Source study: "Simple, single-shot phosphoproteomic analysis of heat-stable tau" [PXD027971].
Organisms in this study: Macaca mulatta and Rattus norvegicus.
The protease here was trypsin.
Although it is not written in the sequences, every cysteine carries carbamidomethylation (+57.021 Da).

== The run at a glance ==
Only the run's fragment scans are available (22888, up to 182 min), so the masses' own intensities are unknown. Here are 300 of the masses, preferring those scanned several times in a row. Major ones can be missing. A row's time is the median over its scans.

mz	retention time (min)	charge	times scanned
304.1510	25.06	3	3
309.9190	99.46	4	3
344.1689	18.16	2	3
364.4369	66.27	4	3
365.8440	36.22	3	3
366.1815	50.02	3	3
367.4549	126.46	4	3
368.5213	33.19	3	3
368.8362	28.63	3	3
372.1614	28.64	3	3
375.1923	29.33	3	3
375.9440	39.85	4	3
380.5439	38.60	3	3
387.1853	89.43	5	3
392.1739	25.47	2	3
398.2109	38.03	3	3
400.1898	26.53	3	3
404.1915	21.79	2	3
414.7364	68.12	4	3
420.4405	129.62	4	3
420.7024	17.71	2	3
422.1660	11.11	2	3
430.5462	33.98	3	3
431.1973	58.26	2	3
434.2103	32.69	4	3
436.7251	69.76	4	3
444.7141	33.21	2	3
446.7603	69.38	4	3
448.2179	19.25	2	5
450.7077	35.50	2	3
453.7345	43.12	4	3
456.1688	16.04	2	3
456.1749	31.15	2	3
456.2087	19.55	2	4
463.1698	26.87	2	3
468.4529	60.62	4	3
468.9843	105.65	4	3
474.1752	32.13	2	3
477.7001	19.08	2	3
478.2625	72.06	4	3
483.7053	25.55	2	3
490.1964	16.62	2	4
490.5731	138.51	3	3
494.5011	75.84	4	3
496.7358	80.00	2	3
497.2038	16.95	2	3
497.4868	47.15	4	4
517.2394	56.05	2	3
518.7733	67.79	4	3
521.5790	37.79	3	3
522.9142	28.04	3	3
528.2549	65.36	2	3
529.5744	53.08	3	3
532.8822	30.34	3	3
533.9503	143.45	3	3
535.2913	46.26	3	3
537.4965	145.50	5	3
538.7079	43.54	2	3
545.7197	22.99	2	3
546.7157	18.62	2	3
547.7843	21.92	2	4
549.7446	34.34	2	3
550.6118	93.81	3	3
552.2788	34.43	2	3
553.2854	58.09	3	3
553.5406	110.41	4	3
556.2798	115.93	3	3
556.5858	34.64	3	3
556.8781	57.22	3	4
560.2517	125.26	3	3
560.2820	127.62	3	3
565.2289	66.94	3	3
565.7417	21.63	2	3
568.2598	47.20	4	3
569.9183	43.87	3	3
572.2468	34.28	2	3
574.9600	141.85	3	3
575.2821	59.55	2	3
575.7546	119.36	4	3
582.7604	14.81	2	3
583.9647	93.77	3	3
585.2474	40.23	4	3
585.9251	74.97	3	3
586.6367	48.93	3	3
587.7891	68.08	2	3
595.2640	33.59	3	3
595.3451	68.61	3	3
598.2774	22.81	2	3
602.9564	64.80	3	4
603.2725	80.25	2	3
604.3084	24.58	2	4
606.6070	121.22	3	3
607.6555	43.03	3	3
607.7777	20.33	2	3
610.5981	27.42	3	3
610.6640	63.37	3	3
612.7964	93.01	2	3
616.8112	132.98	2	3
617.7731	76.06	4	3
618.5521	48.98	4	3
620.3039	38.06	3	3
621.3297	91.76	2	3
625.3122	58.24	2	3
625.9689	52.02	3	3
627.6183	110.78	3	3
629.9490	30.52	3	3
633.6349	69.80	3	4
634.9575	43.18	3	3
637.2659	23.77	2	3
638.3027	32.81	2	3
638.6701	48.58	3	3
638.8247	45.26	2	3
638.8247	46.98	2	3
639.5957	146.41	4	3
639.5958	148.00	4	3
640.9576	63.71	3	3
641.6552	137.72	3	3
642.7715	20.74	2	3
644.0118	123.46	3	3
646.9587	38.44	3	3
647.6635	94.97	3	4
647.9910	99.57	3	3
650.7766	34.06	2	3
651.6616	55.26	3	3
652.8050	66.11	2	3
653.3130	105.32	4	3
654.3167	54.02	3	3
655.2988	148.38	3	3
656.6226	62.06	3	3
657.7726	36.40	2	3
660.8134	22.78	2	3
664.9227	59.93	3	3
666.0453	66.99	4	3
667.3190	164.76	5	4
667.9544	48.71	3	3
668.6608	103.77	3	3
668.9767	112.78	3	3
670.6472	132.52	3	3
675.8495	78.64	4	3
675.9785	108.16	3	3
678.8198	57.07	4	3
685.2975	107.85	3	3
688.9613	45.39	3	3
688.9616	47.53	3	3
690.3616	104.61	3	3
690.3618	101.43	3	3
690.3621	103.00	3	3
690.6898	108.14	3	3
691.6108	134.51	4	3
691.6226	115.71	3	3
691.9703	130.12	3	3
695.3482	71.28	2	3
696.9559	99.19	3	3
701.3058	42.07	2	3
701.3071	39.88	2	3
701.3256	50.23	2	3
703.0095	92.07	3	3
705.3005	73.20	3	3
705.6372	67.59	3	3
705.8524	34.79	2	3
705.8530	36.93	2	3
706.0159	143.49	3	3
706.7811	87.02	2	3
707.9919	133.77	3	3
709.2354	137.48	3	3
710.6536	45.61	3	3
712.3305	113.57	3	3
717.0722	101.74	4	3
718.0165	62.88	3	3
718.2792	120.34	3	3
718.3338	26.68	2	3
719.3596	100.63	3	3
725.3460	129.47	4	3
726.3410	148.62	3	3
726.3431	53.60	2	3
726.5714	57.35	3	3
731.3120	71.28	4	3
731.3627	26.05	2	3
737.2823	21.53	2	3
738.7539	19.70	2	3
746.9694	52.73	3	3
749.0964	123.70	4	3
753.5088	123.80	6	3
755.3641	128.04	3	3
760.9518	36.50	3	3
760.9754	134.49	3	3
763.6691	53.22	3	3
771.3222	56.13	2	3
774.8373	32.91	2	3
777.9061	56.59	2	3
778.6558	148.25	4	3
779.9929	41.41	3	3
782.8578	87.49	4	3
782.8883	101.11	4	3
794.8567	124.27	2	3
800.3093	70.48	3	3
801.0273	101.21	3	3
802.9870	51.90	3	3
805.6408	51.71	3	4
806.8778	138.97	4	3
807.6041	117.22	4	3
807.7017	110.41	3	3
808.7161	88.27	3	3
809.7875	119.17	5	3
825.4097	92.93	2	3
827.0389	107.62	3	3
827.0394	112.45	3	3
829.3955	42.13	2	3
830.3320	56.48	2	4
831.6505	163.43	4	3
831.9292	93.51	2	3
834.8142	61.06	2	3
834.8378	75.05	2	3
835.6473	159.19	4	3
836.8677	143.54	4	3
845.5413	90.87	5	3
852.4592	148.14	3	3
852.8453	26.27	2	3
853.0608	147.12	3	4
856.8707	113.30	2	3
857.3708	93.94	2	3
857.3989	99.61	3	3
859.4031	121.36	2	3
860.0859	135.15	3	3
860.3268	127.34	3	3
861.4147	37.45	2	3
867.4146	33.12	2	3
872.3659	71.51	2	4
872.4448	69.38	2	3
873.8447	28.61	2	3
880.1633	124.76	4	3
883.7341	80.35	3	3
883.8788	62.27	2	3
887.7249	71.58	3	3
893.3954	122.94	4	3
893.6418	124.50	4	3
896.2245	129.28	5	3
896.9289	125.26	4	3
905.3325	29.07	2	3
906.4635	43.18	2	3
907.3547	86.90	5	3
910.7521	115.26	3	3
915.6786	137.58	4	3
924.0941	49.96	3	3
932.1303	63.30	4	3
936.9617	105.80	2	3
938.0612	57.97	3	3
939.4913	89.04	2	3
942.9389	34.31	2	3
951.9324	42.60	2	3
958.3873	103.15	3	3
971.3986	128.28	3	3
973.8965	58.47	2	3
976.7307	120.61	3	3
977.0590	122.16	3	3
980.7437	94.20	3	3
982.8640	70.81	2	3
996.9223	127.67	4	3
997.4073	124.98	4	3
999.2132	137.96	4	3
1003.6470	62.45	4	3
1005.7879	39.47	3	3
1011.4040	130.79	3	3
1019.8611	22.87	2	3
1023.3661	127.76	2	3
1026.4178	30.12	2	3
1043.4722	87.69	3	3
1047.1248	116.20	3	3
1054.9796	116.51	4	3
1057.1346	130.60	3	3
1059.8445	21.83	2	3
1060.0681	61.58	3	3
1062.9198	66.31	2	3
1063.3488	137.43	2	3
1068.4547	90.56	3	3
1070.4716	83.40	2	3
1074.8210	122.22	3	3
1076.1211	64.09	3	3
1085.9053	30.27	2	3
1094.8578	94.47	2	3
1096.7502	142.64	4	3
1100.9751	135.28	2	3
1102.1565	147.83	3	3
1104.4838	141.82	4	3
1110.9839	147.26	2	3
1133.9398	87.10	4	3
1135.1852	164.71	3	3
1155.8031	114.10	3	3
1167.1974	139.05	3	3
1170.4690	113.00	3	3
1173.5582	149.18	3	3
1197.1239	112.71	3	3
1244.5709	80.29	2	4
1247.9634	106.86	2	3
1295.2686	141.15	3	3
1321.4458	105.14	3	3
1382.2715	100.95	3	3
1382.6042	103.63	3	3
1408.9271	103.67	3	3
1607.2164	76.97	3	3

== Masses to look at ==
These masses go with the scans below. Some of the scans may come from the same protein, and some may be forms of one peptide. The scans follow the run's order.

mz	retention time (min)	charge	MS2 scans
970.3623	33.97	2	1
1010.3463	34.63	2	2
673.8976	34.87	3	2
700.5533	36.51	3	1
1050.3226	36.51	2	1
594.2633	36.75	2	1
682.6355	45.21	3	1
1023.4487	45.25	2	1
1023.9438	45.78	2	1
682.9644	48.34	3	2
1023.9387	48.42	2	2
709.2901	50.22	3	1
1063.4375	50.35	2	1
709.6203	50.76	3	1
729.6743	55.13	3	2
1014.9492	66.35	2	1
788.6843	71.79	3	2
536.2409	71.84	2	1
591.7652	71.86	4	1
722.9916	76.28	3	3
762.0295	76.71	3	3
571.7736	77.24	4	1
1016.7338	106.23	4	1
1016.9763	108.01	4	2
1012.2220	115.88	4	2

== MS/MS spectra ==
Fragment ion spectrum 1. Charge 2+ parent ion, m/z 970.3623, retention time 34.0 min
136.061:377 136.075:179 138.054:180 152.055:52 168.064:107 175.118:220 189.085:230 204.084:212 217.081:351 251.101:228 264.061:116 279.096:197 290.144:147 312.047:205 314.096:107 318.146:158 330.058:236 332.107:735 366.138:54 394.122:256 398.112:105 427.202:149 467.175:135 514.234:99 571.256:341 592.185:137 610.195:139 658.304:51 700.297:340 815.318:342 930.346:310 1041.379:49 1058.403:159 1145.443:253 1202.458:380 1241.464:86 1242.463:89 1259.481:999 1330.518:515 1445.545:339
Putative peptide: SEDYDAGGSQDDEGSHDR [0.99]
Source protein: BTB/POZ domain-containing protein 8 (Btbd8, D4A0X3, Rattus norvegicus)
Assigned peaks: y1+ at 175.118; y2+ at 290.144; y3+ at 427.202; y4+ at 514.234; y5+ at 571.256; y6+ at 700.297; y7+ at 815.318; y8+ at 930.346; y9+ at 1058.403; y10+ at 1145.443; y11+ at 1202.458; y12+ at 1259.481; y13+ at 1330.518; y14+ at 1445.545; b2+ at 217.081; b3+ at 332.107; b5+ at 610.195; y9-NH3+ at 1041.379; y12-H2O+ at 1241.464; y12-NH3+ at 1242.463; b3-H2O+ at 314.096; b5-H2O+ at 592.185; a2+ at 189.085; DY-CO internal at 251.101; DY internal at 279.096; DYD internal at 394.122; imm(Y) at 136.075

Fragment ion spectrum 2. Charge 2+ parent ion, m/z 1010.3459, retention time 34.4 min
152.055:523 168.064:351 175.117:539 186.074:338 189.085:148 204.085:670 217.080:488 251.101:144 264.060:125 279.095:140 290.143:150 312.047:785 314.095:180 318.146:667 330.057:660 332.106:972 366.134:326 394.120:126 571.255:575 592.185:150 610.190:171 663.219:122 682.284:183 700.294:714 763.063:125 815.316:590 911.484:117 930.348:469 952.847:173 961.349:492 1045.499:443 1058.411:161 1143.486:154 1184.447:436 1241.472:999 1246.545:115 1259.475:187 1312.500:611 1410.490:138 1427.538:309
Against scan 1, the neutral mass is about 79.97 Da heavier. The peaks in common include that scan's b5+, y1+, y2+, y5+, y6+, y7+, y8+ and y9+. Shifted by that mass: that scan's y13+ to 1410.490.
Putative peptide: SEDYDAGGS[+79.9663]QDDEGSHDR [0.99]
Source protein: BTB/POZ domain-containing protein 8 (Btbd8, D4A0X3, Rattus norvegicus)
Assigned peaks: y1+ at 175.117; y2+ at 290.143; y5+ at 571.255; y6+ at 700.294; y7+ at 815.316; y8+ at 930.348; y9+ at 1058.411; y13+ at 1410.490; b2+ at 217.080; b3+ at 332.106; b5+ at 610.190; y6-H2O+ at 682.284; y11-H3PO4+ at 1184.447; y12-H3PO4+ at 1241.472; y13-H3PO4+ at 1312.500; y14-H3PO4+ at 1427.538; b3-H2O+ at 314.095; b5-H2O+ at 592.185; b6-H2O+ at 663.219; a2+ at 189.085; prec-H3PO4++ at 961.349; DY-CO internal at 251.101; DY internal at 279.095; DYD internal at 394.120

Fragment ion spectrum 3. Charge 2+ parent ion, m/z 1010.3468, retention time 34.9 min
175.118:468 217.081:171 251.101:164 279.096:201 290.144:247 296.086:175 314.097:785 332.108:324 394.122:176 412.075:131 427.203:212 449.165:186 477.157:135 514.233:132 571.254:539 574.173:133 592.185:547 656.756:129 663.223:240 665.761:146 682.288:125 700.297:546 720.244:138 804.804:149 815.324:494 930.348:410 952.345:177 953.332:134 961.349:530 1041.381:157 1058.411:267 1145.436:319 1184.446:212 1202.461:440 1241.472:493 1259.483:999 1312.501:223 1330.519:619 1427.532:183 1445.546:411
Same precursor as scan 2. A modification may sit on another residue here, which would move the fragments between the two sites. Shared peaks include scan 2's y1+, y2+, y5+, y6+, y7+, y8+ and y9+.
Putative peptide: S[+79.9663]EDYDAGGSQDDEGSHDR [0.99]
Source protein: BTB/POZ domain-containing protein 8 (Btbd8, D4A0X3, Rattus norvegicus)
Assigned peaks: y1+ at 175.118; y2+ at 290.144; y3+ at 427.203; y4+ at 514.233; y5+ at 571.254; y6+ at 700.297; y7+ at 815.324; y8+ at 930.348; y9+ at 1058.411; y10+ at 1145.436; y11+ at 1202.461; y12+ at 1259.483; y13+ at 1330.519; y13++ at 665.761; y14+ at 1445.546; y15++ at 804.804; b3+ at 412.075; y6-H2O+ at 682.288; y9-NH3+ at 1041.381; y11-H2O+ at 1184.446; y12-H2O+ at 1241.472; y13-H2O+ at 1312.501; y13-H2O++ at 656.756; y14-H2O+ at 1427.532; b3-H3PO4+ at 314.097; b4-H3PO4+ at 477.157; b5-H3PO4+ at 592.185; b6-H3PO4+ at 663.223; b7-H3PO4+ at 720.244; prec-H3PO4++ at 961.349; DY-CO internal at 251.101; DY internal at 279.096; DYD internal at 394.122

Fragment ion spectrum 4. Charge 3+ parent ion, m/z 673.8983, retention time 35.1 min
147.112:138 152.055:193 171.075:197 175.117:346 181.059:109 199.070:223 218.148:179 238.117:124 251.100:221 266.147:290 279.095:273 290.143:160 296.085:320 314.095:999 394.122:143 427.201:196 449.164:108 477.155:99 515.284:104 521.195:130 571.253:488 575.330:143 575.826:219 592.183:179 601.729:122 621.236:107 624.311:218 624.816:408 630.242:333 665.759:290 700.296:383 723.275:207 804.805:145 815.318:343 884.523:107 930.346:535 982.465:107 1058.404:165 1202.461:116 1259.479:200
The same neutral mass as scan 2, at another charge. A modification may sit on another residue here, which would move the fragments between the two sites. Shared peaks include scan 2's y1+, y2+, y5+, y6+, y7+, y8+ and y9+.
Putative peptide: S[+79.9663]EDYDAGGSQDDEGSHDR [0.99]
Source protein: BTB/POZ domain-containing protein 8 (Btbd8, D4A0X3, Rattus norvegicus)
Assigned peaks: y1+ at 175.117; y2+ at 290.143; y3+ at 427.201; y5+ at 571.253; y6+ at 700.296; y7+ at 815.318; y8+ at 930.346; y9+ at 1058.404; y11+ at 1202.461; y11++ at 601.729; y12+ at 1259.479; y12++ at 630.242; y13++ at 665.759; y14++ at 723.275; y15++ at 804.805; y9-NH3++ at 521.195; y12-H2O++ at 621.236; b2-H3PO4+ at 199.070; b3-H3PO4+ at 314.095; b4-H3PO4+ at 477.155; b5-H3PO4+ at 592.183; DY-CO internal at 251.100; DY internal at 279.095; DYD internal at 394.122

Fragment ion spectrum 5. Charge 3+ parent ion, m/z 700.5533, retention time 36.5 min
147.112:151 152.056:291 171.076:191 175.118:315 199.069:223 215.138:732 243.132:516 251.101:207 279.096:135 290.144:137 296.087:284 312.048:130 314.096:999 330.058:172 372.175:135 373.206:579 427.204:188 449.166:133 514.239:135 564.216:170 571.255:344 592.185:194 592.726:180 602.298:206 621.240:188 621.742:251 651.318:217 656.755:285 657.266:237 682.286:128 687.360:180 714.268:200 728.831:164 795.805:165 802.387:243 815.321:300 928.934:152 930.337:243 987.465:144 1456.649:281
Against scan 3, the neutral mass is about 79.96 Da heavier. The peaks in common include scan 3's y1+, y2+, y3+, y4+, y5+, y7+ and y8+.
Putative peptide: S[+79.9663]EDYDAGGS[+79.9663]QDDEGSHDR [0.99]
Source protein: BTB/POZ domain-containing protein 8 (Btbd8, D4A0X3, Rattus norvegicus)
Assigned peaks: y1+ at 175.118; y2+ at 290.144; y3+ at 427.204; y4+ at 514.239; y5+ at 571.255; y7+ at 815.321; y8+ at 930.337; y6-H2O+ at 682.286; y10-H3PO4++ at 564.216; y11-H3PO4++ at 592.726; y12-H3PO4++ at 621.240; y13-H3PO4++ at 656.755; y14-H3PO4++ at 714.268; y15-H3PO4++ at 795.805; b2-H3PO4+ at 199.069; b3-H3PO4+ at 314.096; b5-H3PO4+ at 592.185; DY-CO internal at 251.101; DY internal at 279.096; y12-H3PO4++ M+1 at 621.742
Likely interfering peptide: LEEAAKPDEQGQDEGKPEK (3+, m/z 700.00): y1+ at 147.112; b2+ at 243.132; b3+ at 372.175; y3+ at 373.206; y6+ at 687.360; y7+ at 802.387; y9+ at 987.465; y13+ at 1456.649

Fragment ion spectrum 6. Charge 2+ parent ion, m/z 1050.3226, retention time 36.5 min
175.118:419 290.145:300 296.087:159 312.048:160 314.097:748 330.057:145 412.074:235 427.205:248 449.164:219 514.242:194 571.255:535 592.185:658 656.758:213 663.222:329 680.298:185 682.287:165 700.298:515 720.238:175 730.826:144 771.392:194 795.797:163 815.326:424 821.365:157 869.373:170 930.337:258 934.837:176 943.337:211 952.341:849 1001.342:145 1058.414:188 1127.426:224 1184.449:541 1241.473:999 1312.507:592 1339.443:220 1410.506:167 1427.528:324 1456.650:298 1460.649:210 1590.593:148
Same neutral mass as scan 5, at another charge and at about the same time. Shared peaks include that scan's y1+, y2+, y3+, y4+, y5+, y7+ and y8+.
Putative peptide: S[+79.9663]EDYDAGGS[+79.9663]QDDEGSHDR [0.90]
Source protein: BTB/POZ domain-containing protein 8 (Btbd8, D4A0X3, Rattus norvegicus)
Assigned peaks: y1+ at 175.118; y2+ at 290.145; y3+ at 427.205; y4+ at 514.242; y5+ at 571.255; y6+ at 700.298; y7+ at 815.326; y8+ at 930.337; y9+ at 1058.414; y12+ at 1339.443; y13+ at 1410.506; b3+ at 412.074; y6-H2O+ at 682.287; y10-H3PO4+ at 1127.426; y11-H3PO4+ at 1184.449; y12-H3PO4+ at 1241.473; y13-H3PO4+ at 1312.507; y13-H3PO4++ at 656.758; y14-H3PO4+ at 1427.528; y15-H3PO4+ at 1590.593; y15-H3PO4++ at 795.797; b3-H3PO4+ at 314.097; b5-H3PO4+ at 592.185; b6-H3PO4+ at 663.222; b7-H3PO4+ at 720.238; prec-H3PO4++ at 1001.342

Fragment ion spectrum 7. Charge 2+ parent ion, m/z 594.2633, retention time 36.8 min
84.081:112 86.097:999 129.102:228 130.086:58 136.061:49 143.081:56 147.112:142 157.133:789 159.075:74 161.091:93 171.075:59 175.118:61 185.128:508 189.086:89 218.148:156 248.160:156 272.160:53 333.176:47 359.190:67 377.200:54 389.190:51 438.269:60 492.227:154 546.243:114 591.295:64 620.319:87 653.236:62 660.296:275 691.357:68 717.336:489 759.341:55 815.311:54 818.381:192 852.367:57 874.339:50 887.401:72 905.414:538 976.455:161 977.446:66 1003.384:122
Putative peptide: LASTGS[+79.9663]VDETK [0.99]
Source protein: BTB/POZ domain-containing protein 8 (Btbd8, D4A0X3, Rattus norvegicus)
Assigned peaks: y1+ at 147.112; y2+ at 248.160; y3+ at 377.200; y4+ at 492.227; y5+ at 591.295; y7+ at 815.311; y9+ at 1003.384; b2+ at 185.128; b3+ at 272.160; y1-H2O+ at 129.102; y1-NH3+ at 130.086; y3-H2O+ at 359.190; y7-H3PO4+ at 717.336; y8-H3PO4+ at 818.381; y9-H3PO4+ at 905.414; y10-H3PO4+ at 976.455; a2+ at 157.133; AS internal at 159.075; ST-CO internal at 161.091; ST-H2O internal at 171.075; ST internal at 189.086; imm(K-NH3) at 84.081; imm(L/I) at 86.097

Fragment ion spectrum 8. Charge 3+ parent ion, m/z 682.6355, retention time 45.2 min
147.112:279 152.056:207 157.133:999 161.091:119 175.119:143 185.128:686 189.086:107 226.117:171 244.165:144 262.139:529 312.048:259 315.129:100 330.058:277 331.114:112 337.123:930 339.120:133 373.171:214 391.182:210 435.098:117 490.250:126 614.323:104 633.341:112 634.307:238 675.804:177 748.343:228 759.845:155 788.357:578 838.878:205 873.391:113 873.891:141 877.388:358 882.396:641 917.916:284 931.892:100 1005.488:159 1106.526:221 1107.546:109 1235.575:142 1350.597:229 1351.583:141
Against scan 7, this peptide measures about 858.37 Da heavier. Shared peaks include scan 7's b2+ and y1+. Moved by the same mass: scan 7's y2+ to 1106.526 (y10+ here), y3+ to 1235.575 (y11+ here), y4+ to 1350.597 (y12+ here).
Putative peptide: LASTGS[+79.9663]VDETKENGSVEDK [0.98]
Source protein: BTB/POZ domain-containing protein 8 (Btbd8, D4A0X3, Rattus norvegicus)
Assigned peaks: y1+ at 147.112; y2+ at 262.139; y3+ at 391.182; y4+ at 490.250; y6+ at 634.307; y7+ at 748.343; y8+ at 877.388; y9+ at 1005.488; y10+ at 1106.526; y11+ at 1235.575; y12+ at 1350.597; y12++ at 675.804; b2+ at 185.128; y3-H2O+ at 373.171; y14-H3PO4++ at 759.845; y15-H3PO4++ at 788.357; y16-H3PO4++ at 838.878; y17-H3PO4++ at 882.396; y18-H3PO4++ at 917.916; a2+ at 157.133; a3+ at 244.165; ST-CO internal at 161.091; ST internal at 189.086

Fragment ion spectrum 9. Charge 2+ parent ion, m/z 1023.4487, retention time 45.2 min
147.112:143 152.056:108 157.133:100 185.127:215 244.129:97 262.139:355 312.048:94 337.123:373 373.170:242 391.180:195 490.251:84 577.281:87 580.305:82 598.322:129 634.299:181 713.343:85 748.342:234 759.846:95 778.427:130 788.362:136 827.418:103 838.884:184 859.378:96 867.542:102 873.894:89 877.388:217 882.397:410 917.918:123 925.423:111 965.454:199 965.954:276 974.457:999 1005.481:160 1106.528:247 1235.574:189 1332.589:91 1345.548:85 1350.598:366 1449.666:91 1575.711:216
Same neutral mass as scan 8, at another charge and at about the same time. Recurring here: that scan's y4+, y6+, y7+, y8+, y9+, y10+, y11+ and y12+.
Putative peptide: LASTGS[+79.9663]VDETKENGSVEDK [0.98]
Source protein: BTB/POZ domain-containing protein 8 (Btbd8, D4A0X3, Rattus norvegicus)
Assigned peaks: y1+ at 147.112; y2+ at 262.139; y3+ at 391.180; y4+ at 490.251; y5+ at 577.281; y6+ at 634.299; y7+ at 748.342; y8+ at 877.388; y9+ at 1005.481; y10+ at 1106.528; y11+ at 1235.574; y12+ at 1350.598; y13+ at 1449.666; b2+ at 185.127; y2-H2O+ at 244.129; y3-H2O+ at 373.170; y8-H2O+ at 859.378; y12-H2O+ at 1332.589; y14-H3PO4++ at 759.846; y15-H3PO4+ at 1575.711; y15-H3PO4++ at 788.362; y16-H3PO4++ at 838.884; y17-H3PO4++ at 882.397; y18-H3PO4++ at 917.918; b7-H3PO4+ at 598.322; b8-H3PO4+ at 713.343; a2+ at 157.133; prec-H3PO4++ at 974.457

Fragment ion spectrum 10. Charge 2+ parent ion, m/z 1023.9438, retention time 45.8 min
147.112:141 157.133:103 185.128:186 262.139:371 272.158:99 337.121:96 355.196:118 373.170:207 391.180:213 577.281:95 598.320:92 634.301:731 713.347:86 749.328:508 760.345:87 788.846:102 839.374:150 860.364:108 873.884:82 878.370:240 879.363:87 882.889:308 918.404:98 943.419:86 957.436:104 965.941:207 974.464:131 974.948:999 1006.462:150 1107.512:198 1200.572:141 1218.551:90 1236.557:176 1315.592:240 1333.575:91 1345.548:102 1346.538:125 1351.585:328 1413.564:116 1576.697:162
Compared with scan 8, this peptide measures about 0.99 Da heavier. Shared peaks include that scan's b2+, y1+, y2+, y3+ and y6+. Shifted by that mass: scan 8's y7+ to 749.328, y8+ to 878.370, y9+ to 1006.462, y10+ to 1107.512, y11+ to 1236.557.
Putative peptide: LAST[+79.9663]GSVDETKEN[+0.9840]GSVEDK [0.90]
Source protein: BTB/POZ domain-containing protein 8 (Btbd8, D4A0X3, Rattus norvegicus)
Assigned peaks: y1+ at 147.112; y2+ at 262.139; y3+ at 391.180; y5+ at 577.281; y6+ at 634.301; y7+ at 749.328; y8+ at 878.370; y9+ at 1006.462; y10+ at 1107.512; y11+ at 1236.557; y12+ at 1351.585; b2+ at 185.128; b3+ at 272.158; b13+ at 1413.564; y3-H2O+ at 373.170; y8-H2O+ at 860.364; y11-H2O+ at 1218.551; y12-H2O+ at 1333.575; y14-H2O++ at 760.345; y15-H2O+ at 1576.697; y15-H2O++ at 788.846; y16-H3PO4++ at 839.374; y16-H2O++ at 879.363; y17-H3PO4++ at 882.889; y18-H3PO4++ at 918.404; b4-H3PO4+ at 355.196; b7-H3PO4+ at 598.320; b8-H3PO4+ at 713.347; b12-H3PO4+ at 1200.572; b13-H3PO4+ at 1315.592; a2+ at 157.133; prec-H3PO4++ at 974.948

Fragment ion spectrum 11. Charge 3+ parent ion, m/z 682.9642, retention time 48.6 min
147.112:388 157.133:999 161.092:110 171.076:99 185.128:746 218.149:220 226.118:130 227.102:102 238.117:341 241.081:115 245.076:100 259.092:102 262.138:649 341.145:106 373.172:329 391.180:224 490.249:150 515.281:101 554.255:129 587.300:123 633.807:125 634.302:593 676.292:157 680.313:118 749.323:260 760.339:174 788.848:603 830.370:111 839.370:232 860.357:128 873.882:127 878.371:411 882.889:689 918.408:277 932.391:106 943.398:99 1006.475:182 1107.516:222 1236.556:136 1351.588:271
The same neutral mass as scan 10, at another charge, but 3 min later. A modification may sit on another residue here, which would move the fragments between the two sites. Shared peaks include scan 10's b2+, y1+, y2+, y3+, y6+, y7+ and y8+.
Putative peptide: LASTGSVDET[+79.9663]KEN[+0.9840]GSVEDK [0.90]
Source protein: BTB/POZ domain-containing protein 8 (Btbd8, D4A0X3, Rattus norvegicus)
Assigned peaks: y1+ at 147.112; y2+ at 262.138; y3+ at 391.180; y4+ at 490.249; y6+ at 634.302; y7+ at 749.323; y8+ at 878.371; b2+ at 185.128; y3-H2O+ at 373.172; y8-H2O+ at 860.357; y14-H3PO4++ at 760.339; y15-H3PO4++ at 788.848; y16-H3PO4++ at 839.370; y17-H3PO4++ at 882.889; y18-H3PO4++ at 918.408; a2+ at 157.133; DE internal at 245.076

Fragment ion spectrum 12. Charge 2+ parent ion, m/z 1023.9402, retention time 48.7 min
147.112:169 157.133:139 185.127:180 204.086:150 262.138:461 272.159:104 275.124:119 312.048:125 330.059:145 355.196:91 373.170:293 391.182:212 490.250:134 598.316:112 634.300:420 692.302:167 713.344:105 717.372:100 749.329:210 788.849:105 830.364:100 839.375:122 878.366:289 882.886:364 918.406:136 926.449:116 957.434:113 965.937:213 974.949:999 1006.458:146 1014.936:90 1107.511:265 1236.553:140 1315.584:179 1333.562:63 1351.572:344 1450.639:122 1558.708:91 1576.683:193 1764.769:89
The same neutral mass as scan 11, at another charge and at about the same time. A modification may sit on another residue here, which would move the fragments between the two sites. Recurring here: that scan's b2+, y1+, y2+, y3+, y4+, y6+, y7+ and y8+.
Putative peptide: LAST[+79.9663]GSVDETKEN[+0.9840]GSVEDK [0.90]
Source protein: BTB/POZ domain-containing protein 8 (Btbd8, D4A0X3, Rattus norvegicus)
Assigned peaks: y1+ at 147.112; y2+ at 262.138; y3+ at 391.182; y4+ at 490.250; y6+ at 634.300; y7+ at 749.329; y8+ at 878.366; y9+ at 1006.458; y10+ at 1107.511; y11+ at 1236.553; y12+ at 1351.572; y13+ at 1450.639; b2+ at 185.127; b3+ at 272.159; y3-H2O+ at 373.170; y12-H2O+ at 1333.562; y15-H2O+ at 1576.683; y15-H2O++ at 788.849; y16-H3PO4++ at 839.375; y17-H3PO4+ at 1764.769; y17-H3PO4++ at 882.886; y18-H3PO4++ at 918.406; b4-H3PO4+ at 355.196; b7-H3PO4+ at 598.316; b8-H3PO4+ at 713.344; b13-H3PO4+ at 1315.584; b16-H3PO4+ at 1558.708; a2+ at 157.133; prec-H3PO4++ at 974.949; prec-H2O++ at 1014.936

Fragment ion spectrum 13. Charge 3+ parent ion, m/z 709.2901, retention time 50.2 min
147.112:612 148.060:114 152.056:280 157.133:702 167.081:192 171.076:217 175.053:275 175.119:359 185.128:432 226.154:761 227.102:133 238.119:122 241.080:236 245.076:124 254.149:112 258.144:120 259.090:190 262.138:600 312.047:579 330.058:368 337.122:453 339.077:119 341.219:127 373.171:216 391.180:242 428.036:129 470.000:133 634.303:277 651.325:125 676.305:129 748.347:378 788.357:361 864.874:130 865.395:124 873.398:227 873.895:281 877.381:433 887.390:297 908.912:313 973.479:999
Against scan 8, the neutral mass is about 79.96 Da heavier. Shared peaks include that scan's b2+, y1+, y2+, y3+, y6+, y7+ and y8+.
Putative peptide: LAS[+79.9663]TGS[+79.9663]VDETKENGSVEDK [0.65] / LAST[+79.9663]GS[+79.9663]VDETKENGSVEDK [0.15] / LAS[+79.9663]TGSVDET[+79.9663]KENGSVEDK [0.10]
Positional isomers that this scan does not fully resolve.
Source protein: BTB/POZ domain-containing protein 8 (Btbd8, D4A0X3, Rattus norvegicus)
Assigned peaks (top candidate): y1+ at 147.112; y2+ at 262.138; y3+ at 391.180; y6+ at 634.303; y7+ at 748.347; y8+ at 877.381; b2+ at 185.128; y3-H2O+ at 373.171; y15-H3PO4++ at 788.357; b3-H3PO4+ at 254.149; a2+ at 157.133

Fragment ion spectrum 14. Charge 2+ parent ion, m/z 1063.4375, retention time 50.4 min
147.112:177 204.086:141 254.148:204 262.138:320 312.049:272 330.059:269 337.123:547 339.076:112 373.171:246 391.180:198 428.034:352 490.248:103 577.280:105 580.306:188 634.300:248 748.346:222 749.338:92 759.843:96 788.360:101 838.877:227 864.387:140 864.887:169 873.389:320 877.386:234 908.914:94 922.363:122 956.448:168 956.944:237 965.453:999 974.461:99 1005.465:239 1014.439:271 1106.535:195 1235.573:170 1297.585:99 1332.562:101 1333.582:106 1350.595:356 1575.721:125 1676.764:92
Relative to scan 8, this peptide measures about 79.98 Da heavier. Shared peaks include that scan's y3+, y4+, y6+, y7+, y8+, y10+, y11+ and y12+.
Putative peptide: LAS[+79.9663]TGS[+79.9663]VDETKENGSVEDK [0.95]
Source protein: BTB/POZ domain-containing protein 8 (Btbd8, D4A0X3, Rattus norvegicus)
Assigned peaks: y1+ at 147.112; y2+ at 262.138; y3+ at 391.180; y4+ at 490.248; y5+ at 577.280; y6+ at 634.300; y7+ at 748.346; y8+ at 877.386; y10+ at 1106.535; y11+ at 1235.573; y12+ at 1350.595; y3-H2O+ at 373.171; y14-H3PO4++ at 759.843; y15-H3PO4++ at 788.360; y16-H3PO4+ at 1676.764; y16-H3PO4++ at 838.877; b3-H3PO4+ at 254.148; prec-H3PO4++ at 1014.439

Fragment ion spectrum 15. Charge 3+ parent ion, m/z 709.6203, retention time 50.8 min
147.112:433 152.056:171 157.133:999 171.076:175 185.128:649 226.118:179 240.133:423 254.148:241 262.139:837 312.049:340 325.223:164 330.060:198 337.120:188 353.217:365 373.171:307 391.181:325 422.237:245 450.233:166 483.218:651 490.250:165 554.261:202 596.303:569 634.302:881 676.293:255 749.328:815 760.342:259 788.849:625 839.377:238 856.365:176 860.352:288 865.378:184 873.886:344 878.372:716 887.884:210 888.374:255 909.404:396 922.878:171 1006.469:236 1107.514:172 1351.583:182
Against scan 10, this peptide measures about 79.97 Da heavier. The peaks in common include that scan's y2+, y3+, y6+, y7+, y8+, y9+, y10+ and y12+.
Putative peptide: LAS[+79.9663]T[+79.9663]GSVDETKEN[+0.9840]GSVEDK [0.90]
Source protein: BTB/POZ domain-containing protein 8 (Btbd8, D4A0X3, Rattus norvegicus)
Assigned peaks: y1+ at 147.112; y2+ at 262.139; y3+ at 391.181; y4+ at 490.250; y6+ at 634.302; y7+ at 749.328; y8+ at 878.372; y9+ at 1006.469; y10+ at 1107.514; y10++ at 554.261; y12+ at 1351.583; y12++ at 676.293; b2+ at 185.128; y3-H2O+ at 373.171; y14-H2O++ at 760.342; y15-H2O++ at 788.849; y16-H3PO4++ at 839.377; y17-H3PO4++ at 922.878; b3-H3PO4+ at 254.148; a2+ at 157.133

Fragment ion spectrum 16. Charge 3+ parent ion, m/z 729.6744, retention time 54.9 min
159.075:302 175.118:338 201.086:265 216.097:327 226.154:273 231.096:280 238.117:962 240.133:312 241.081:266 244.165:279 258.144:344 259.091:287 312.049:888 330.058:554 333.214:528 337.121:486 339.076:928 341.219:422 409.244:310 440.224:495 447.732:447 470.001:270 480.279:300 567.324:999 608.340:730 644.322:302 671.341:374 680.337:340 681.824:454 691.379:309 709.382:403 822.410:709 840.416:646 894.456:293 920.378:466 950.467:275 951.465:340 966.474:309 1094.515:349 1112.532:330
Putative peptide: SAPPTLAQTQGSQGES[+79.9663]PHSVK [0.50] / SAPPTLAQT[+79.9663]QGSQGESPHSVK [0.15] / S[+79.9663]APPTLAQTQGSQGESPHSVK [0.10] / SAPPT[+79.9663]LAQTQGSQGESPHSVK [0.05]
Positional isomers that this scan does not fully resolve.
Source protein: BTB/POZ domain-containing protein 8 (Btbd8, D4A0X3, Rattus norvegicus)
Assigned peaks (top candidate): y3+ at 333.214; y8+ at 920.378; b2+ at 159.075; b6+ at 567.324; y8-H3PO4+ at 822.410; y9-H3PO4+ at 950.467; y11-H3PO4+ at 1094.515; b3-H2O+ at 238.117; PPTL internal at 409.244; PPTLA internal at 480.279; PPTLAQ internal at 608.340

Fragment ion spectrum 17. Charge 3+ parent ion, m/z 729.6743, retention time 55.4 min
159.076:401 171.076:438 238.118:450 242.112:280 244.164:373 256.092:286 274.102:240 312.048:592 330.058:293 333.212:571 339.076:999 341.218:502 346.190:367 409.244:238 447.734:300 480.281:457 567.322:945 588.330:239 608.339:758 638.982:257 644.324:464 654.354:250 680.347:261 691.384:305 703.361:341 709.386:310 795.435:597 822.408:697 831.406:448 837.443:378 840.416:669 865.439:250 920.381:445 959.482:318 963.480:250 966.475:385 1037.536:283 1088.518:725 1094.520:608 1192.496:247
Putative peptide: SAPPTLAQTQGSQGES[+79.9663]PHSVK [0.60] / SAPPTLAQTQGS[+79.9663]QGESPHSVK [0.30]
Positional isomers that this scan does not fully resolve.
Source protein: BTB/POZ domain-containing protein 8 (Btbd8, D4A0X3, Rattus norvegicus)
Assigned peaks (top candidate): y3+ at 333.212; y8+ at 920.381; y11+ at 1192.496; b2+ at 159.076; y8-H3PO4+ at 822.408; y11-H3PO4+ at 1094.520; b3-H2O+ at 238.118; PPTL internal at 409.244; PPTLA internal at 480.281; PPTLAQ internal at 608.339

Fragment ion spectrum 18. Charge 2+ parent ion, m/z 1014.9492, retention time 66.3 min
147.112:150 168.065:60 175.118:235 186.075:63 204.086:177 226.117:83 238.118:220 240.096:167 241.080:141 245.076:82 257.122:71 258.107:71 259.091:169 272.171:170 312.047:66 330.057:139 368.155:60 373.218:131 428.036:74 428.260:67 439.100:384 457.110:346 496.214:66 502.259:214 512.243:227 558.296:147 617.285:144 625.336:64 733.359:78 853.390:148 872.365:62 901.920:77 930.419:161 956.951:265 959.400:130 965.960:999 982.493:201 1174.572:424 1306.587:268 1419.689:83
Putative peptide: KPGGGDLPLHSAS[+79.9663]DDETPR [0.70] / KPGGGDLPLHS[+79.9663]ASDDETPR [0.20]
Positional isomers that this scan does not fully resolve.
Source protein: BTB/POZ domain-containing protein 8 (Btbd8, D4A0X3, Rattus norvegicus)
Assigned peaks (top candidate): y1+ at 175.118; y2+ at 272.171; y3+ at 373.218; y4+ at 502.259; y5+ at 617.285; b6+ at 512.243; y8-H3PO4+ at 872.365; y9-H3PO4+ at 959.400; y12-H3PO4+ at 1306.587; y13-H3PO4+ at 1419.689; y17-H3PO4++ at 853.390; y18-H3PO4++ at 901.920; prec-H3PO4++ at 965.960; DE internal at 245.076

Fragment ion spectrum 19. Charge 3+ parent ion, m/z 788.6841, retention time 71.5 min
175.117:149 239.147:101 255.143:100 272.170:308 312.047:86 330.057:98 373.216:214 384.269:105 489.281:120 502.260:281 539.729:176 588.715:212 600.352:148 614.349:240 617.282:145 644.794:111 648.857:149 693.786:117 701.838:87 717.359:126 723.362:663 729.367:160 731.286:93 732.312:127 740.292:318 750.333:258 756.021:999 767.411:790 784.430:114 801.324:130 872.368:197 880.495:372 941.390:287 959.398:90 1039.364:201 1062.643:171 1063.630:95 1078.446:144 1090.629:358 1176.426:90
Putative peptide: VRKPGGGDLPLHS[+79.9663]AS[+79.9663]DDETPR [0.99]
Source protein: BTB/POZ domain-containing protein 8 (Btbd8, D4A0X3, Rattus norvegicus)
Assigned peaks: y1+ at 175.117; y2+ at 272.170; y3+ at 373.216; y4+ at 502.260; y5+ at 617.282; y6+ at 732.312; b3+ at 384.269; b8+ at 767.411; b9+ at 880.495; b10++ at 489.281; b11+ at 1090.629; b12++ at 614.349; y2-NH3+ at 255.143; y7-H3PO4+ at 801.324; y8-H3PO4+ at 872.368; y9-H3PO4+ at 1039.364; y10-H3PO4+ at 1176.426; y10-H3PO4++ at 588.715; y12-H3PO4++ at 693.786; y13-H3PO4++ at 750.333; b2-NH3+ at 239.147; b13-H3PO4++ at 648.857; prec-H3PO4+++ at 756.021

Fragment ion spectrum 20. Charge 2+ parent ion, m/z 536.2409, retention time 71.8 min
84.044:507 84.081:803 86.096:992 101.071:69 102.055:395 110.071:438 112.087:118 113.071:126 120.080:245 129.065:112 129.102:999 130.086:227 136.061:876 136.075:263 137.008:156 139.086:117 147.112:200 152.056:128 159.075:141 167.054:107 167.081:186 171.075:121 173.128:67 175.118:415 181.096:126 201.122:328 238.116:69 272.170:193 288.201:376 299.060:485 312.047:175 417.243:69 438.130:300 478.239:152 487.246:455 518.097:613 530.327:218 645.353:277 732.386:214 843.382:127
Putative peptide: SAT[+79.9663]SDLELR [0.80] / S[+79.9663]ATSDLELR [0.15]
Positional isomers that this scan does not fully resolve.
Source protein: Striated muscle-specific serine/threonine-protein kinase (Speg, Q63638, Rattus norvegicus)
Assigned peaks (top candidate): y1+ at 175.118; y2+ at 288.201; y3+ at 417.243; y4+ at 530.327; y5+ at 645.353; y6+ at 732.386; b2+ at 159.075; prec-H3PO4++ at 487.246; imm(E-H2O) at 84.044; imm(L/I) at 86.096; imm(E) at 102.055; imm(R-NH3) at 112.087

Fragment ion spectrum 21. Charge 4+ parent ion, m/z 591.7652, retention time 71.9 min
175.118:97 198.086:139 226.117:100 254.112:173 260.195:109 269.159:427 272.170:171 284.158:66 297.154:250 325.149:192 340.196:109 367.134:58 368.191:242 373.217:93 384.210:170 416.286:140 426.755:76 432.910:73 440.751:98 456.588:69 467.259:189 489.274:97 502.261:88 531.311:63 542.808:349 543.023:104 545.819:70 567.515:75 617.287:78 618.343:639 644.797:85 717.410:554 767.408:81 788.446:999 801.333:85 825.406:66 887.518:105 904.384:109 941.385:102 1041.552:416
Same neutral mass as scan 19, in a different charge state and at about the same time. Recurring here: that scan's b8+, b10++, y1+, y2+, y3+, y4+ and y5+.
Putative peptide: VRKPGGGDLPLHS[+79.9663]AS[+79.9663]DDETPR [0.99]
Source protein: BTB/POZ domain-containing protein 8 (Btbd8, D4A0X3, Rattus norvegicus)
Assigned peaks: y1+ at 175.118; y2+ at 272.170; y3+ at 373.217; y4+ at 502.261; y5+ at 617.287; b8+ at 767.408; b8++ at 384.210; b9++ at 440.751; b10++ at 489.274; b11++ at 545.819; y7-H3PO4+ at 801.333

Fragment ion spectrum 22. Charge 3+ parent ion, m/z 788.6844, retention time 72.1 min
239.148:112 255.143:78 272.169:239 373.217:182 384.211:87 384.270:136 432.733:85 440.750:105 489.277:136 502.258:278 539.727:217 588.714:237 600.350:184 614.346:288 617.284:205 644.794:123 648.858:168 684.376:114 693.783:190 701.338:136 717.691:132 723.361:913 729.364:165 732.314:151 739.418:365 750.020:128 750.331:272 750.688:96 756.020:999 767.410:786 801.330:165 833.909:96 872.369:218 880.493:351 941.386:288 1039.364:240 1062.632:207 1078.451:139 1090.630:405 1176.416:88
The same neutral mass as scan 21, in a different charge state and at about the same time. Recurring here: that scan's b8+, b8++, b9++, b10++, y2+, y3+, y4+ and y5+.
Putative peptide: VRKPGGGDLPLHS[+79.9663]AS[+79.9663]DDETPR [0.99]
Source protein: BTB/POZ domain-containing protein 8 (Btbd8, D4A0X3, Rattus norvegicus)
Assigned peaks: y2+ at 272.169; y3+ at 373.217; y4+ at 502.258; y5+ at 617.284; y6+ at 732.314; b3+ at 384.270; b8+ at 767.410; b8++ at 384.211; b9+ at 880.493; b9++ at 440.750; b10++ at 489.277; b11+ at 1090.630; b12++ at 614.346; y2-NH3+ at 255.143; y7-H3PO4+ at 801.330; y8-H3PO4+ at 872.369; y9-H3PO4+ at 1039.364; y10-H3PO4+ at 1176.416; y10-H3PO4++ at 588.714; y12-H3PO4++ at 693.783; y13-H3PO4++ at 750.331; b2-NH3+ at 239.148; b13-H3PO4++ at 648.858; b14-H3PO4++ at 684.376; a8+ at 739.418; a11+ at 1062.632; prec-H3PO4+++ at 756.020

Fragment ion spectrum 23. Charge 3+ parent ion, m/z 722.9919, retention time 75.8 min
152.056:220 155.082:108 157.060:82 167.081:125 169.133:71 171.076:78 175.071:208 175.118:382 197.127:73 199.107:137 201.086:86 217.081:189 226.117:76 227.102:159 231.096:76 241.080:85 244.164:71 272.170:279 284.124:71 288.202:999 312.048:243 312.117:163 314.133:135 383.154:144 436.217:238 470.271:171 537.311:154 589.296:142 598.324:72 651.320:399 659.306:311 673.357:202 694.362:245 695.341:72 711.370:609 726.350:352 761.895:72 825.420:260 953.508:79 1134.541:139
Putative peptide: SSSDTS[+79.9663]TPEELKVHEGDLR [0.30] / SSS[+79.9663]DTSTPEELKVHEGDLR [0.30] / SSSDT[+79.9663]STPEELKVHEGDLR [0.15] / S[+79.9663]SSDTSTPEELKVHEGDLR [0.10]
Positional isomers that this scan does not fully resolve.
Source protein: BTB/POZ domain-containing protein 8 (Btbd8, D4A0X3, Rattus norvegicus)
Assigned peaks (top candidate): y1+ at 175.118; y2+ at 288.202; y5+ at 589.296; y6+ at 726.350; y7+ at 825.420; y8+ at 953.508; y10++ at 598.324; y12++ at 711.370; y13++ at 761.895; b2+ at 175.071; b2-H2O+ at 157.060; TP internal at 199.107; DT internal at 217.081; PE internal at 227.102

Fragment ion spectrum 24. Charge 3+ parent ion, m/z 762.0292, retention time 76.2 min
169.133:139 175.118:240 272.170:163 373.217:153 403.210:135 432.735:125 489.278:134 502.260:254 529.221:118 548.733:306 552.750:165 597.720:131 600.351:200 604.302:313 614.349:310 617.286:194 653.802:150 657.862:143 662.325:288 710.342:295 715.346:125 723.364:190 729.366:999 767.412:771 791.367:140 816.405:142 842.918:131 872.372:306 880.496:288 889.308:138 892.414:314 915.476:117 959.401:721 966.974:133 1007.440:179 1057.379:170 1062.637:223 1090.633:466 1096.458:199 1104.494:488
Against scan 19, this peptide measures about 79.96 Da lighter. The peaks in common include that scan's b10++, b11+, b12++, y1+, y2+, y3+, y4+ and y5+.
Putative peptide: VRKPGGGDLPLHSAS[+79.9663]DDETPR [0.99]
Source protein: BTB/POZ domain-containing protein 8 (Btbd8, D4A0X3, Rattus norvegicus)
Assigned peaks: y1+ at 175.118; y2+ at 272.170; y3+ at 373.217; y4+ at 502.260; y5+ at 617.286; y9+ at 1057.379; y10++ at 597.720; b8+ at 767.412; b9+ at 880.496; b10++ at 489.278; b11+ at 1090.633; b12++ at 614.349; b13++ at 657.862; y8-H3PO4+ at 872.372; y9-H3PO4+ at 959.401; y10-H3PO4+ at 1096.458; y10-H3PO4++ at 548.733; y12-H3PO4++ at 653.802; y13-H3PO4++ at 710.342; b17-H3PO4++ at 842.918; a11+ at 1062.637; prec-H3PO4+++ at 729.366

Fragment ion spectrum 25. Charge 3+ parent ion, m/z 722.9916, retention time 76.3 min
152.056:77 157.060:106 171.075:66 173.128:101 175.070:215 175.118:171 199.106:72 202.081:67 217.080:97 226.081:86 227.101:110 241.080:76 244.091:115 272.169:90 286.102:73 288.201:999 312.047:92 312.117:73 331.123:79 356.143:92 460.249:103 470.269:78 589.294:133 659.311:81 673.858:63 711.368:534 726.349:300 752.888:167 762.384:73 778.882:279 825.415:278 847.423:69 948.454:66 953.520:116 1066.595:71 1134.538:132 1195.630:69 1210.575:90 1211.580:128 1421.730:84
Putative peptide: SSSDTST[+79.9663]PEELKVHEGDLR [0.90]
Source protein: BTB/POZ domain-containing protein 8 (Btbd8, D4A0X3, Rattus norvegicus)
Assigned peaks: y1+ at 175.118; y2+ at 288.201; y4+ at 460.249; y5+ at 589.294; y6+ at 726.349; y7+ at 825.415; y9+ at 1066.595; y10+ at 1195.630; y12+ at 1421.730; y12++ at 711.368; b2+ at 175.070; y13-H3PO4++ at 752.888; b2-H2O+ at 157.060; b3-H2O+ at 244.091; PE-CO internal at 199.106; DT internal at 217.080; PE internal at 227.101; PEE internal at 356.143

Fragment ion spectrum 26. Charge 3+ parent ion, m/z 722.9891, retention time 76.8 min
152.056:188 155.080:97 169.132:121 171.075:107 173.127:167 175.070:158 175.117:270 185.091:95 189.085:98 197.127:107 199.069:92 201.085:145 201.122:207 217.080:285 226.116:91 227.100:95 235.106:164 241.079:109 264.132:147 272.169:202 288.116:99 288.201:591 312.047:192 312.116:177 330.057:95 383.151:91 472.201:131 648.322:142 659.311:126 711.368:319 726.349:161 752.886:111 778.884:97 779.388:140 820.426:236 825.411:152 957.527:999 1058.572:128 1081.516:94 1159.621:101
Same precursor as scan 25. Shared peaks include scan 25's b2+, y1+, y2+, y6+, y7+ and y12++.
Putative peptide: SSSDTST[+79.9663]PEELKVHEGDLR [0.85]
Source protein: BTB/POZ domain-containing protein 8 (Btbd8, D4A0X3, Rattus norvegicus)
Assigned peaks: y1+ at 175.117; y2+ at 288.201; y6+ at 726.349; y7+ at 825.411; y12++ at 711.368; b2+ at 175.070; y13-H3PO4++ at 752.886

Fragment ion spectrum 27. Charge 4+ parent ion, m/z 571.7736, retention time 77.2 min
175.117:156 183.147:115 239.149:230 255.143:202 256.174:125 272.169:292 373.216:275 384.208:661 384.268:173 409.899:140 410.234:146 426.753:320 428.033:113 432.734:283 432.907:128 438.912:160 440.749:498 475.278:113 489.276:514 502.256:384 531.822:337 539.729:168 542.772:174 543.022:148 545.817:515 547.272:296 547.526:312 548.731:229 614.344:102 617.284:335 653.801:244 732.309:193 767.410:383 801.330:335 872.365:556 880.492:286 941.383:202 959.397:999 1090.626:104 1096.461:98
Same neutral mass as scan 24, at another charge. Shared peaks include scan 24's b10++, b11+, b12++, y1+, y2+, y3+, y4+ and y5+.
Putative peptide: VRKPGGGDLPLHSAS[+79.9663]DDETPR [0.98]
Source protein: BTB/POZ domain-containing protein 8 (Btbd8, D4A0X3, Rattus norvegicus)
Assigned peaks: y1+ at 175.117; y2+ at 272.169; y3+ at 373.216; y4+ at 502.256; y5+ at 617.284; y6+ at 732.309; b2+ at 256.174; b3+ at 384.268; b8+ at 767.410; b8++ at 384.208; b9+ at 880.492; b9++ at 440.749; b10++ at 489.276; b11+ at 1090.626; b11++ at 545.817; b12++ at 614.344; b12+++ at 409.899; b13+++ at 438.912; y2-NH3+ at 255.143; y7-H3PO4+ at 801.330; y8-H3PO4+ at 872.365; y9-H3PO4+ at 959.397; y10-H3PO4+ at 1096.461; y10-H3PO4++ at 548.731; y12-H3PO4++ at 653.801; b2-NH3+ at 239.149; prec-H3PO4++++ at 547.272; b12+++ M+1 at 410.234; prec-H3PO4++++ M+1 at 547.526

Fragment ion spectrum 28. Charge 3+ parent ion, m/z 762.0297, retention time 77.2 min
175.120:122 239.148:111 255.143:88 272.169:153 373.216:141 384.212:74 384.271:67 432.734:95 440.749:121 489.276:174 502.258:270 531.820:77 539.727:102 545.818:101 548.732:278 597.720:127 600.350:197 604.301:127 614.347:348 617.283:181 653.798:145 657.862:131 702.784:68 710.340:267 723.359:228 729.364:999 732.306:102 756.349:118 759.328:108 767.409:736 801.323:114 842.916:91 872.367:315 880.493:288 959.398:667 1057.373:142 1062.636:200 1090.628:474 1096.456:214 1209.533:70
Same precursor as scan 24. Recurring here: that scan's b13++, y1+, y2+, y3+, y4+, y5+, y9+ and y10++.
Putative peptide: VRKPGGGDLPLHSAS[+79.9663]DDETPR [0.99]
Source protein: BTB/POZ domain-containing protein 8 (Btbd8, D4A0X3, Rattus norvegicus)
Assigned peaks: y1+ at 175.120; y2+ at 272.169; y3+ at 373.216; y4+ at 502.258; y5+ at 617.283; y6+ at 732.306; y9+ at 1057.373; y10++ at 597.720; y12++ at 702.784; y13++ at 759.328; b3+ at 384.271; b8+ at 767.409; b8++ at 384.212; b9+ at 880.493; b9++ at 440.749; b10++ at 489.276; b11+ at 1090.628; b11++ at 545.818; b12++ at 614.347; b13++ at 657.862; y2-NH3+ at 255.143; y8-H3PO4+ at 872.367; y9-H3PO4+ at 959.398; y10-H3PO4+ at 1096.456; y10-H3PO4++ at 548.732; y11-H3PO4+ at 1209.533; y12-H3PO4++ at 653.798; y13-H3PO4++ at 710.340; b2-NH3+ at 239.148; b17-H3PO4++ at 842.916; a11+ at 1062.636; prec-H3PO4+++ at 729.364; prec-NH3+++ at 756.349

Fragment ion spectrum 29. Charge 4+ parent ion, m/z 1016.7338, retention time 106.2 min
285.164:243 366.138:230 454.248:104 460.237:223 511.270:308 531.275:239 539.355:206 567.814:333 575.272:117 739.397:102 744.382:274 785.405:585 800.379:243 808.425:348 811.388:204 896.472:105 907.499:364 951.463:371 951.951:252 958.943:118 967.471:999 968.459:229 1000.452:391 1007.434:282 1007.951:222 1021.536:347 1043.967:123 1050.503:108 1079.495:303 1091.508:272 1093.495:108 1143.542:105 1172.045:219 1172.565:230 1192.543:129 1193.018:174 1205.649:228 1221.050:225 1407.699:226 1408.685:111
Putative peptide: QRPPESLVNLASDTNGPEASPSPCRPQPQS[+79.9663]PLGNQEK as its M+1 isotope [0.75] / QRPPESLVNLASDTNGPEASPS[+79.9663]PCRPQPQSPLGNQEK as its M+1 isotope [0.05] / QRPPESLVNLASDTN[+0.9840]GPEASPS[+79.9663]PCRPQPQSPLGNQEK [0.05]
Source protein: BTB/POZ domain-containing protein 8 (Btbd8, D4A0X3, Rattus norvegicus)
Assigned peaks (top candidate): y5+ at 575.272; y7+ at 785.405; y17++ at 1000.452; y18++ at 1043.967; y19++ at 1079.495; y21++ at 1192.543; y22++ at 1221.050; b2+ at 285.164; b7+ at 808.425; b8+ at 907.499; b8++ at 454.248; b9+ at 1021.536; b9++ at 511.270; b10++ at 567.814; b11+ at 1205.649; b13+ at 1407.699; b30+++ at 1093.495; y17-H3PO4++ at 951.463; y21-H3PO4++ at 1143.542; y22-H3PO4++ at 1172.045

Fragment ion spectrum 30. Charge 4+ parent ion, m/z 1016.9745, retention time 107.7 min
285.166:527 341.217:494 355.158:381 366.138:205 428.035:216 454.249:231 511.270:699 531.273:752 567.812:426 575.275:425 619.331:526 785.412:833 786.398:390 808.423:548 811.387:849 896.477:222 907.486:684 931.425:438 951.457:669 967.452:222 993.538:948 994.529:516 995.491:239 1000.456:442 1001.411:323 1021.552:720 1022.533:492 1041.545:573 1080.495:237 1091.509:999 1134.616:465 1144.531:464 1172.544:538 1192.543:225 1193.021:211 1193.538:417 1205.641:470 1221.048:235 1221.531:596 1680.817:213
Putative peptide: QRPPESLVNLASDTN[+0.9840]GPEASPS[+79.9663]PCRPQPQSPLGNQEK as its M+1 isotope [0.60] / QRPPESLVNLASDTNGPEASPSPCRPQPQS[+79.9663]PLGNQEK as its M+2 isotope [0.25]
Source protein: BTB/POZ domain-containing protein 8 (Btbd8, D4A0X3, Rattus norvegicus)
Assigned peaks (top candidate): y5+ at 575.275; y7+ at 785.412; y17++ at 1000.456; y21++ at 1192.543; y22++ at 1221.048; b2+ at 285.166; b7+ at 808.423; b8+ at 907.486; b8++ at 454.249; b9+ at 1021.552; b9++ at 511.270; b10+ at 1134.616; b10++ at 567.812; b11+ at 1205.641; b16+ at 1680.817; y14-NH3++ at 811.387; y17-H3PO4++ at 951.457; a9+ at 993.538; GPEA internal at 355.158

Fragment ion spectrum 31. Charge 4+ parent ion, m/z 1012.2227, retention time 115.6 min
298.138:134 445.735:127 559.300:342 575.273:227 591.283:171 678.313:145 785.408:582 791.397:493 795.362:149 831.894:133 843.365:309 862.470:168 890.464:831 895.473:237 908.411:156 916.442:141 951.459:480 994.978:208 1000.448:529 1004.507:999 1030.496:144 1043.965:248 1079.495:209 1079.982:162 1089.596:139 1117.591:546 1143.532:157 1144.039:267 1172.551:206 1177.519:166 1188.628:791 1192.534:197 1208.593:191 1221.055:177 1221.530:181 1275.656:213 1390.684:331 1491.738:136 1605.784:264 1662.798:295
Putative peptide: [-17.0265]-QRPPESLVNLASDTNGPEASPSPCRPQPQS[+79.9663]PLGNQEK [0.99]
Source protein: BTB/POZ domain-containing protein 8 (Btbd8, D4A0X3, Rattus norvegicus)
Assigned peaks: y5+ at 575.273; y7+ at 785.408; y10+ at 1177.519; y15++ at 908.411; y17++ at 1000.448; y18++ at 1043.965; y19++ at 1079.495; y21++ at 1192.534; y21+++ at 795.362; y22++ at 1221.055; b5+ at 591.283; b6+ at 678.313; b7+ at 791.397; b8+ at 890.464; b8++ at 445.735; b9+ at 1004.507; b10+ at 1117.591; b10++ at 559.300; b11+ at 1188.628; b12+ at 1275.656; b13+ at 1390.684; b14+ at 1491.738; b15+ at 1605.784; b16+ at 1662.798; b16++ at 831.894; y17-H3PO4++ at 951.459; y18-H3PO4++ at 994.978; y19-H3PO4++ at 1030.496; y21-H3PO4++ at 1143.532; a8+ at 862.470; a10+ at 1089.596; PEA internal at 298.138; y21-H3PO4++ M+1 at 1144.039

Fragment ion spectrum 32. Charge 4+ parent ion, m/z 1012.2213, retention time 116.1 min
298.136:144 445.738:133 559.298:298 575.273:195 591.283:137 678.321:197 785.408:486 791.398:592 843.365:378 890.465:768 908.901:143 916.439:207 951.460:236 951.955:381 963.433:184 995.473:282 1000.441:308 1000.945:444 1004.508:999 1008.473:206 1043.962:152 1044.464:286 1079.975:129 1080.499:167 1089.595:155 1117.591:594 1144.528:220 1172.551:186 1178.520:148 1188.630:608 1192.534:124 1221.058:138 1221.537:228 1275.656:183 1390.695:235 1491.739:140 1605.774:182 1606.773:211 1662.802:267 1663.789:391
The same precursor as scan 31. Recurring here: that scan's b14+, b15+, b16+, y5+, y7+, y17++, y18++ and y21++.
Putative peptide: [-17.0265]-QRPPESLVNLASDTNGPEASPSPCRPQPQS[+79.9663]PLGNQEK [0.80] / [-17.0265]-QRPPESLVNLASDTNGPEASPS[+79.9663]PCRPQPQSPLGNQEK [0.10]
Positional isomers that this scan does not fully resolve.
Source protein: BTB/POZ domain-containing protein 8 (Btbd8, D4A0X3, Rattus norvegicus)
Assigned peaks (top candidate): y5+ at 575.273; y7+ at 785.408; y17++ at 1000.441; y18++ at 1043.962; y21++ at 1192.534; b5+ at 591.283; b6+ at 678.321; b7+ at 791.398; b8+ at 890.465; b8++ at 445.738; b9+ at 1004.508; b10+ at 1117.591; b10++ at 559.298; b11+ at 1188.630; b12+ at 1275.656; b13+ at 1390.695; b14+ at 1491.739; b15+ at 1605.774; b16+ at 1662.802; y17-H3PO4++ at 951.460; a10+ at 1089.595; PEA internal at 298.136; y17-H3PO4++ M+1 at 951.955; y17++ M+1 at 1000.945; y18++ M+1 at 1044.464; b15+ M+1 at 1606.773

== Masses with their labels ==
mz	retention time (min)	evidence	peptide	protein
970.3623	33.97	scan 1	SEDYDAGGSQDDEGSHDR	Btbd8
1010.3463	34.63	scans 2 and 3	SEDYDAGGS[+79.9663]QDDEGSHDR	Btbd8
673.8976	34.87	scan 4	S[+79.9663]EDYDAGGSQDDEGSHDR	Btbd8
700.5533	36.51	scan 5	S[+79.9663]EDYDAGGS[+79.9663]QDDEGSHDR	Btbd8
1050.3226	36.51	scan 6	S[+79.9663]EDYDAGGS[+79.9663]QDDEGSHDR	Btbd8
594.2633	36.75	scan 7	LASTGS[+79.9663]VDETK	Btbd8
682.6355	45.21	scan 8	LASTGS[+79.9663]VDETKENGSVEDK	Btbd8
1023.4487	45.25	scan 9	LASTGS[+79.9663]VDETKENGSVEDK	Btbd8
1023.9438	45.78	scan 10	LAST[+79.9663]GSVDETKEN[+0.9840]GSVEDK	Btbd8
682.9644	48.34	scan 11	LASTGSVDET[+79.9663]KEN[+0.9840]GSVEDK	Btbd8
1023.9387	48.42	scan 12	LAST[+79.9663]GSVDETKEN[+0.9840]GSVEDK	Btbd8
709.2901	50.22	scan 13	LAS[+79.9663]TGS[+79.9663]VDETKENGSVEDK (site uncertain)	Btbd8
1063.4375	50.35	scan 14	LAS[+79.9663]TGS[+79.9663]VDETKENGSVEDK	Btbd8
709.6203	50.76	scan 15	LAS[+79.9663]T[+79.9663]GSVDETKEN[+0.9840]GSVEDK	Btbd8
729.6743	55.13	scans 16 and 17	SAPPTLAQTQGSQGES[+79.9663]PHSVK (site uncertain)	Btbd8
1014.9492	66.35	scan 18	KPGGGDLPLHSAS[+79.9663]DDETPR (site uncertain)	Btbd8
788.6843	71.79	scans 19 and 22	VRKPGGGDLPLHS[+79.9663]AS[+79.9663]DDETPR	Btbd8
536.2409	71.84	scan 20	SAT[+79.9663]SDLELR (site uncertain)	Speg
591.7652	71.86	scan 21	VRKPGGGDLPLHS[+79.9663]AS[+79.9663]DDETPR	Btbd8
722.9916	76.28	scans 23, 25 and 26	SSSDTST[+79.9663]PEELKVHEGDLR	Btbd8
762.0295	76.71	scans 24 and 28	VRKPGGGDLPLHSAS[+79.9663]DDETPR	Btbd8
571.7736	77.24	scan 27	VRKPGGGDLPLHSAS[+79.9663]DDETPR	Btbd8
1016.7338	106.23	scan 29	QRPPESLVNLASDTNGPEASPSPCRPQPQS[+79.9663]PLGNQEK as its M+1 isotope (modification uncertain)	Btbd8
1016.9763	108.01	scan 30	QRPPESLVNLASDTN[+0.9840]GPEASPS[+79.9663]PCRPQPQSPLGNQEK as its M+1 isotope (modification uncertain)	Btbd8
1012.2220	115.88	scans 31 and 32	[-17.0265]-QRPPESLVNLASDTNGPEASPSPCRPQPQS[+79.9663]PLGNQEK	Btbd8

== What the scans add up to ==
- Scans 1, 2, 3, 4, 5, 6, 7, 8, 9, 10, 11, 12, 13, 14, 15, 16, 17, 18, 19, 21, 22, 23, 24, 25, 26, 27, 28, 29, 30, 31 and 32: 8 peptides of BTB/POZ domain-containing protein 8 (Btbd8, D4A0X3, Rattus norvegicus). These scans cover residues 725-743, 837-857, 964-1000, 1224-1241, 1258-1276 and 1281-1301 of its 1749 residues.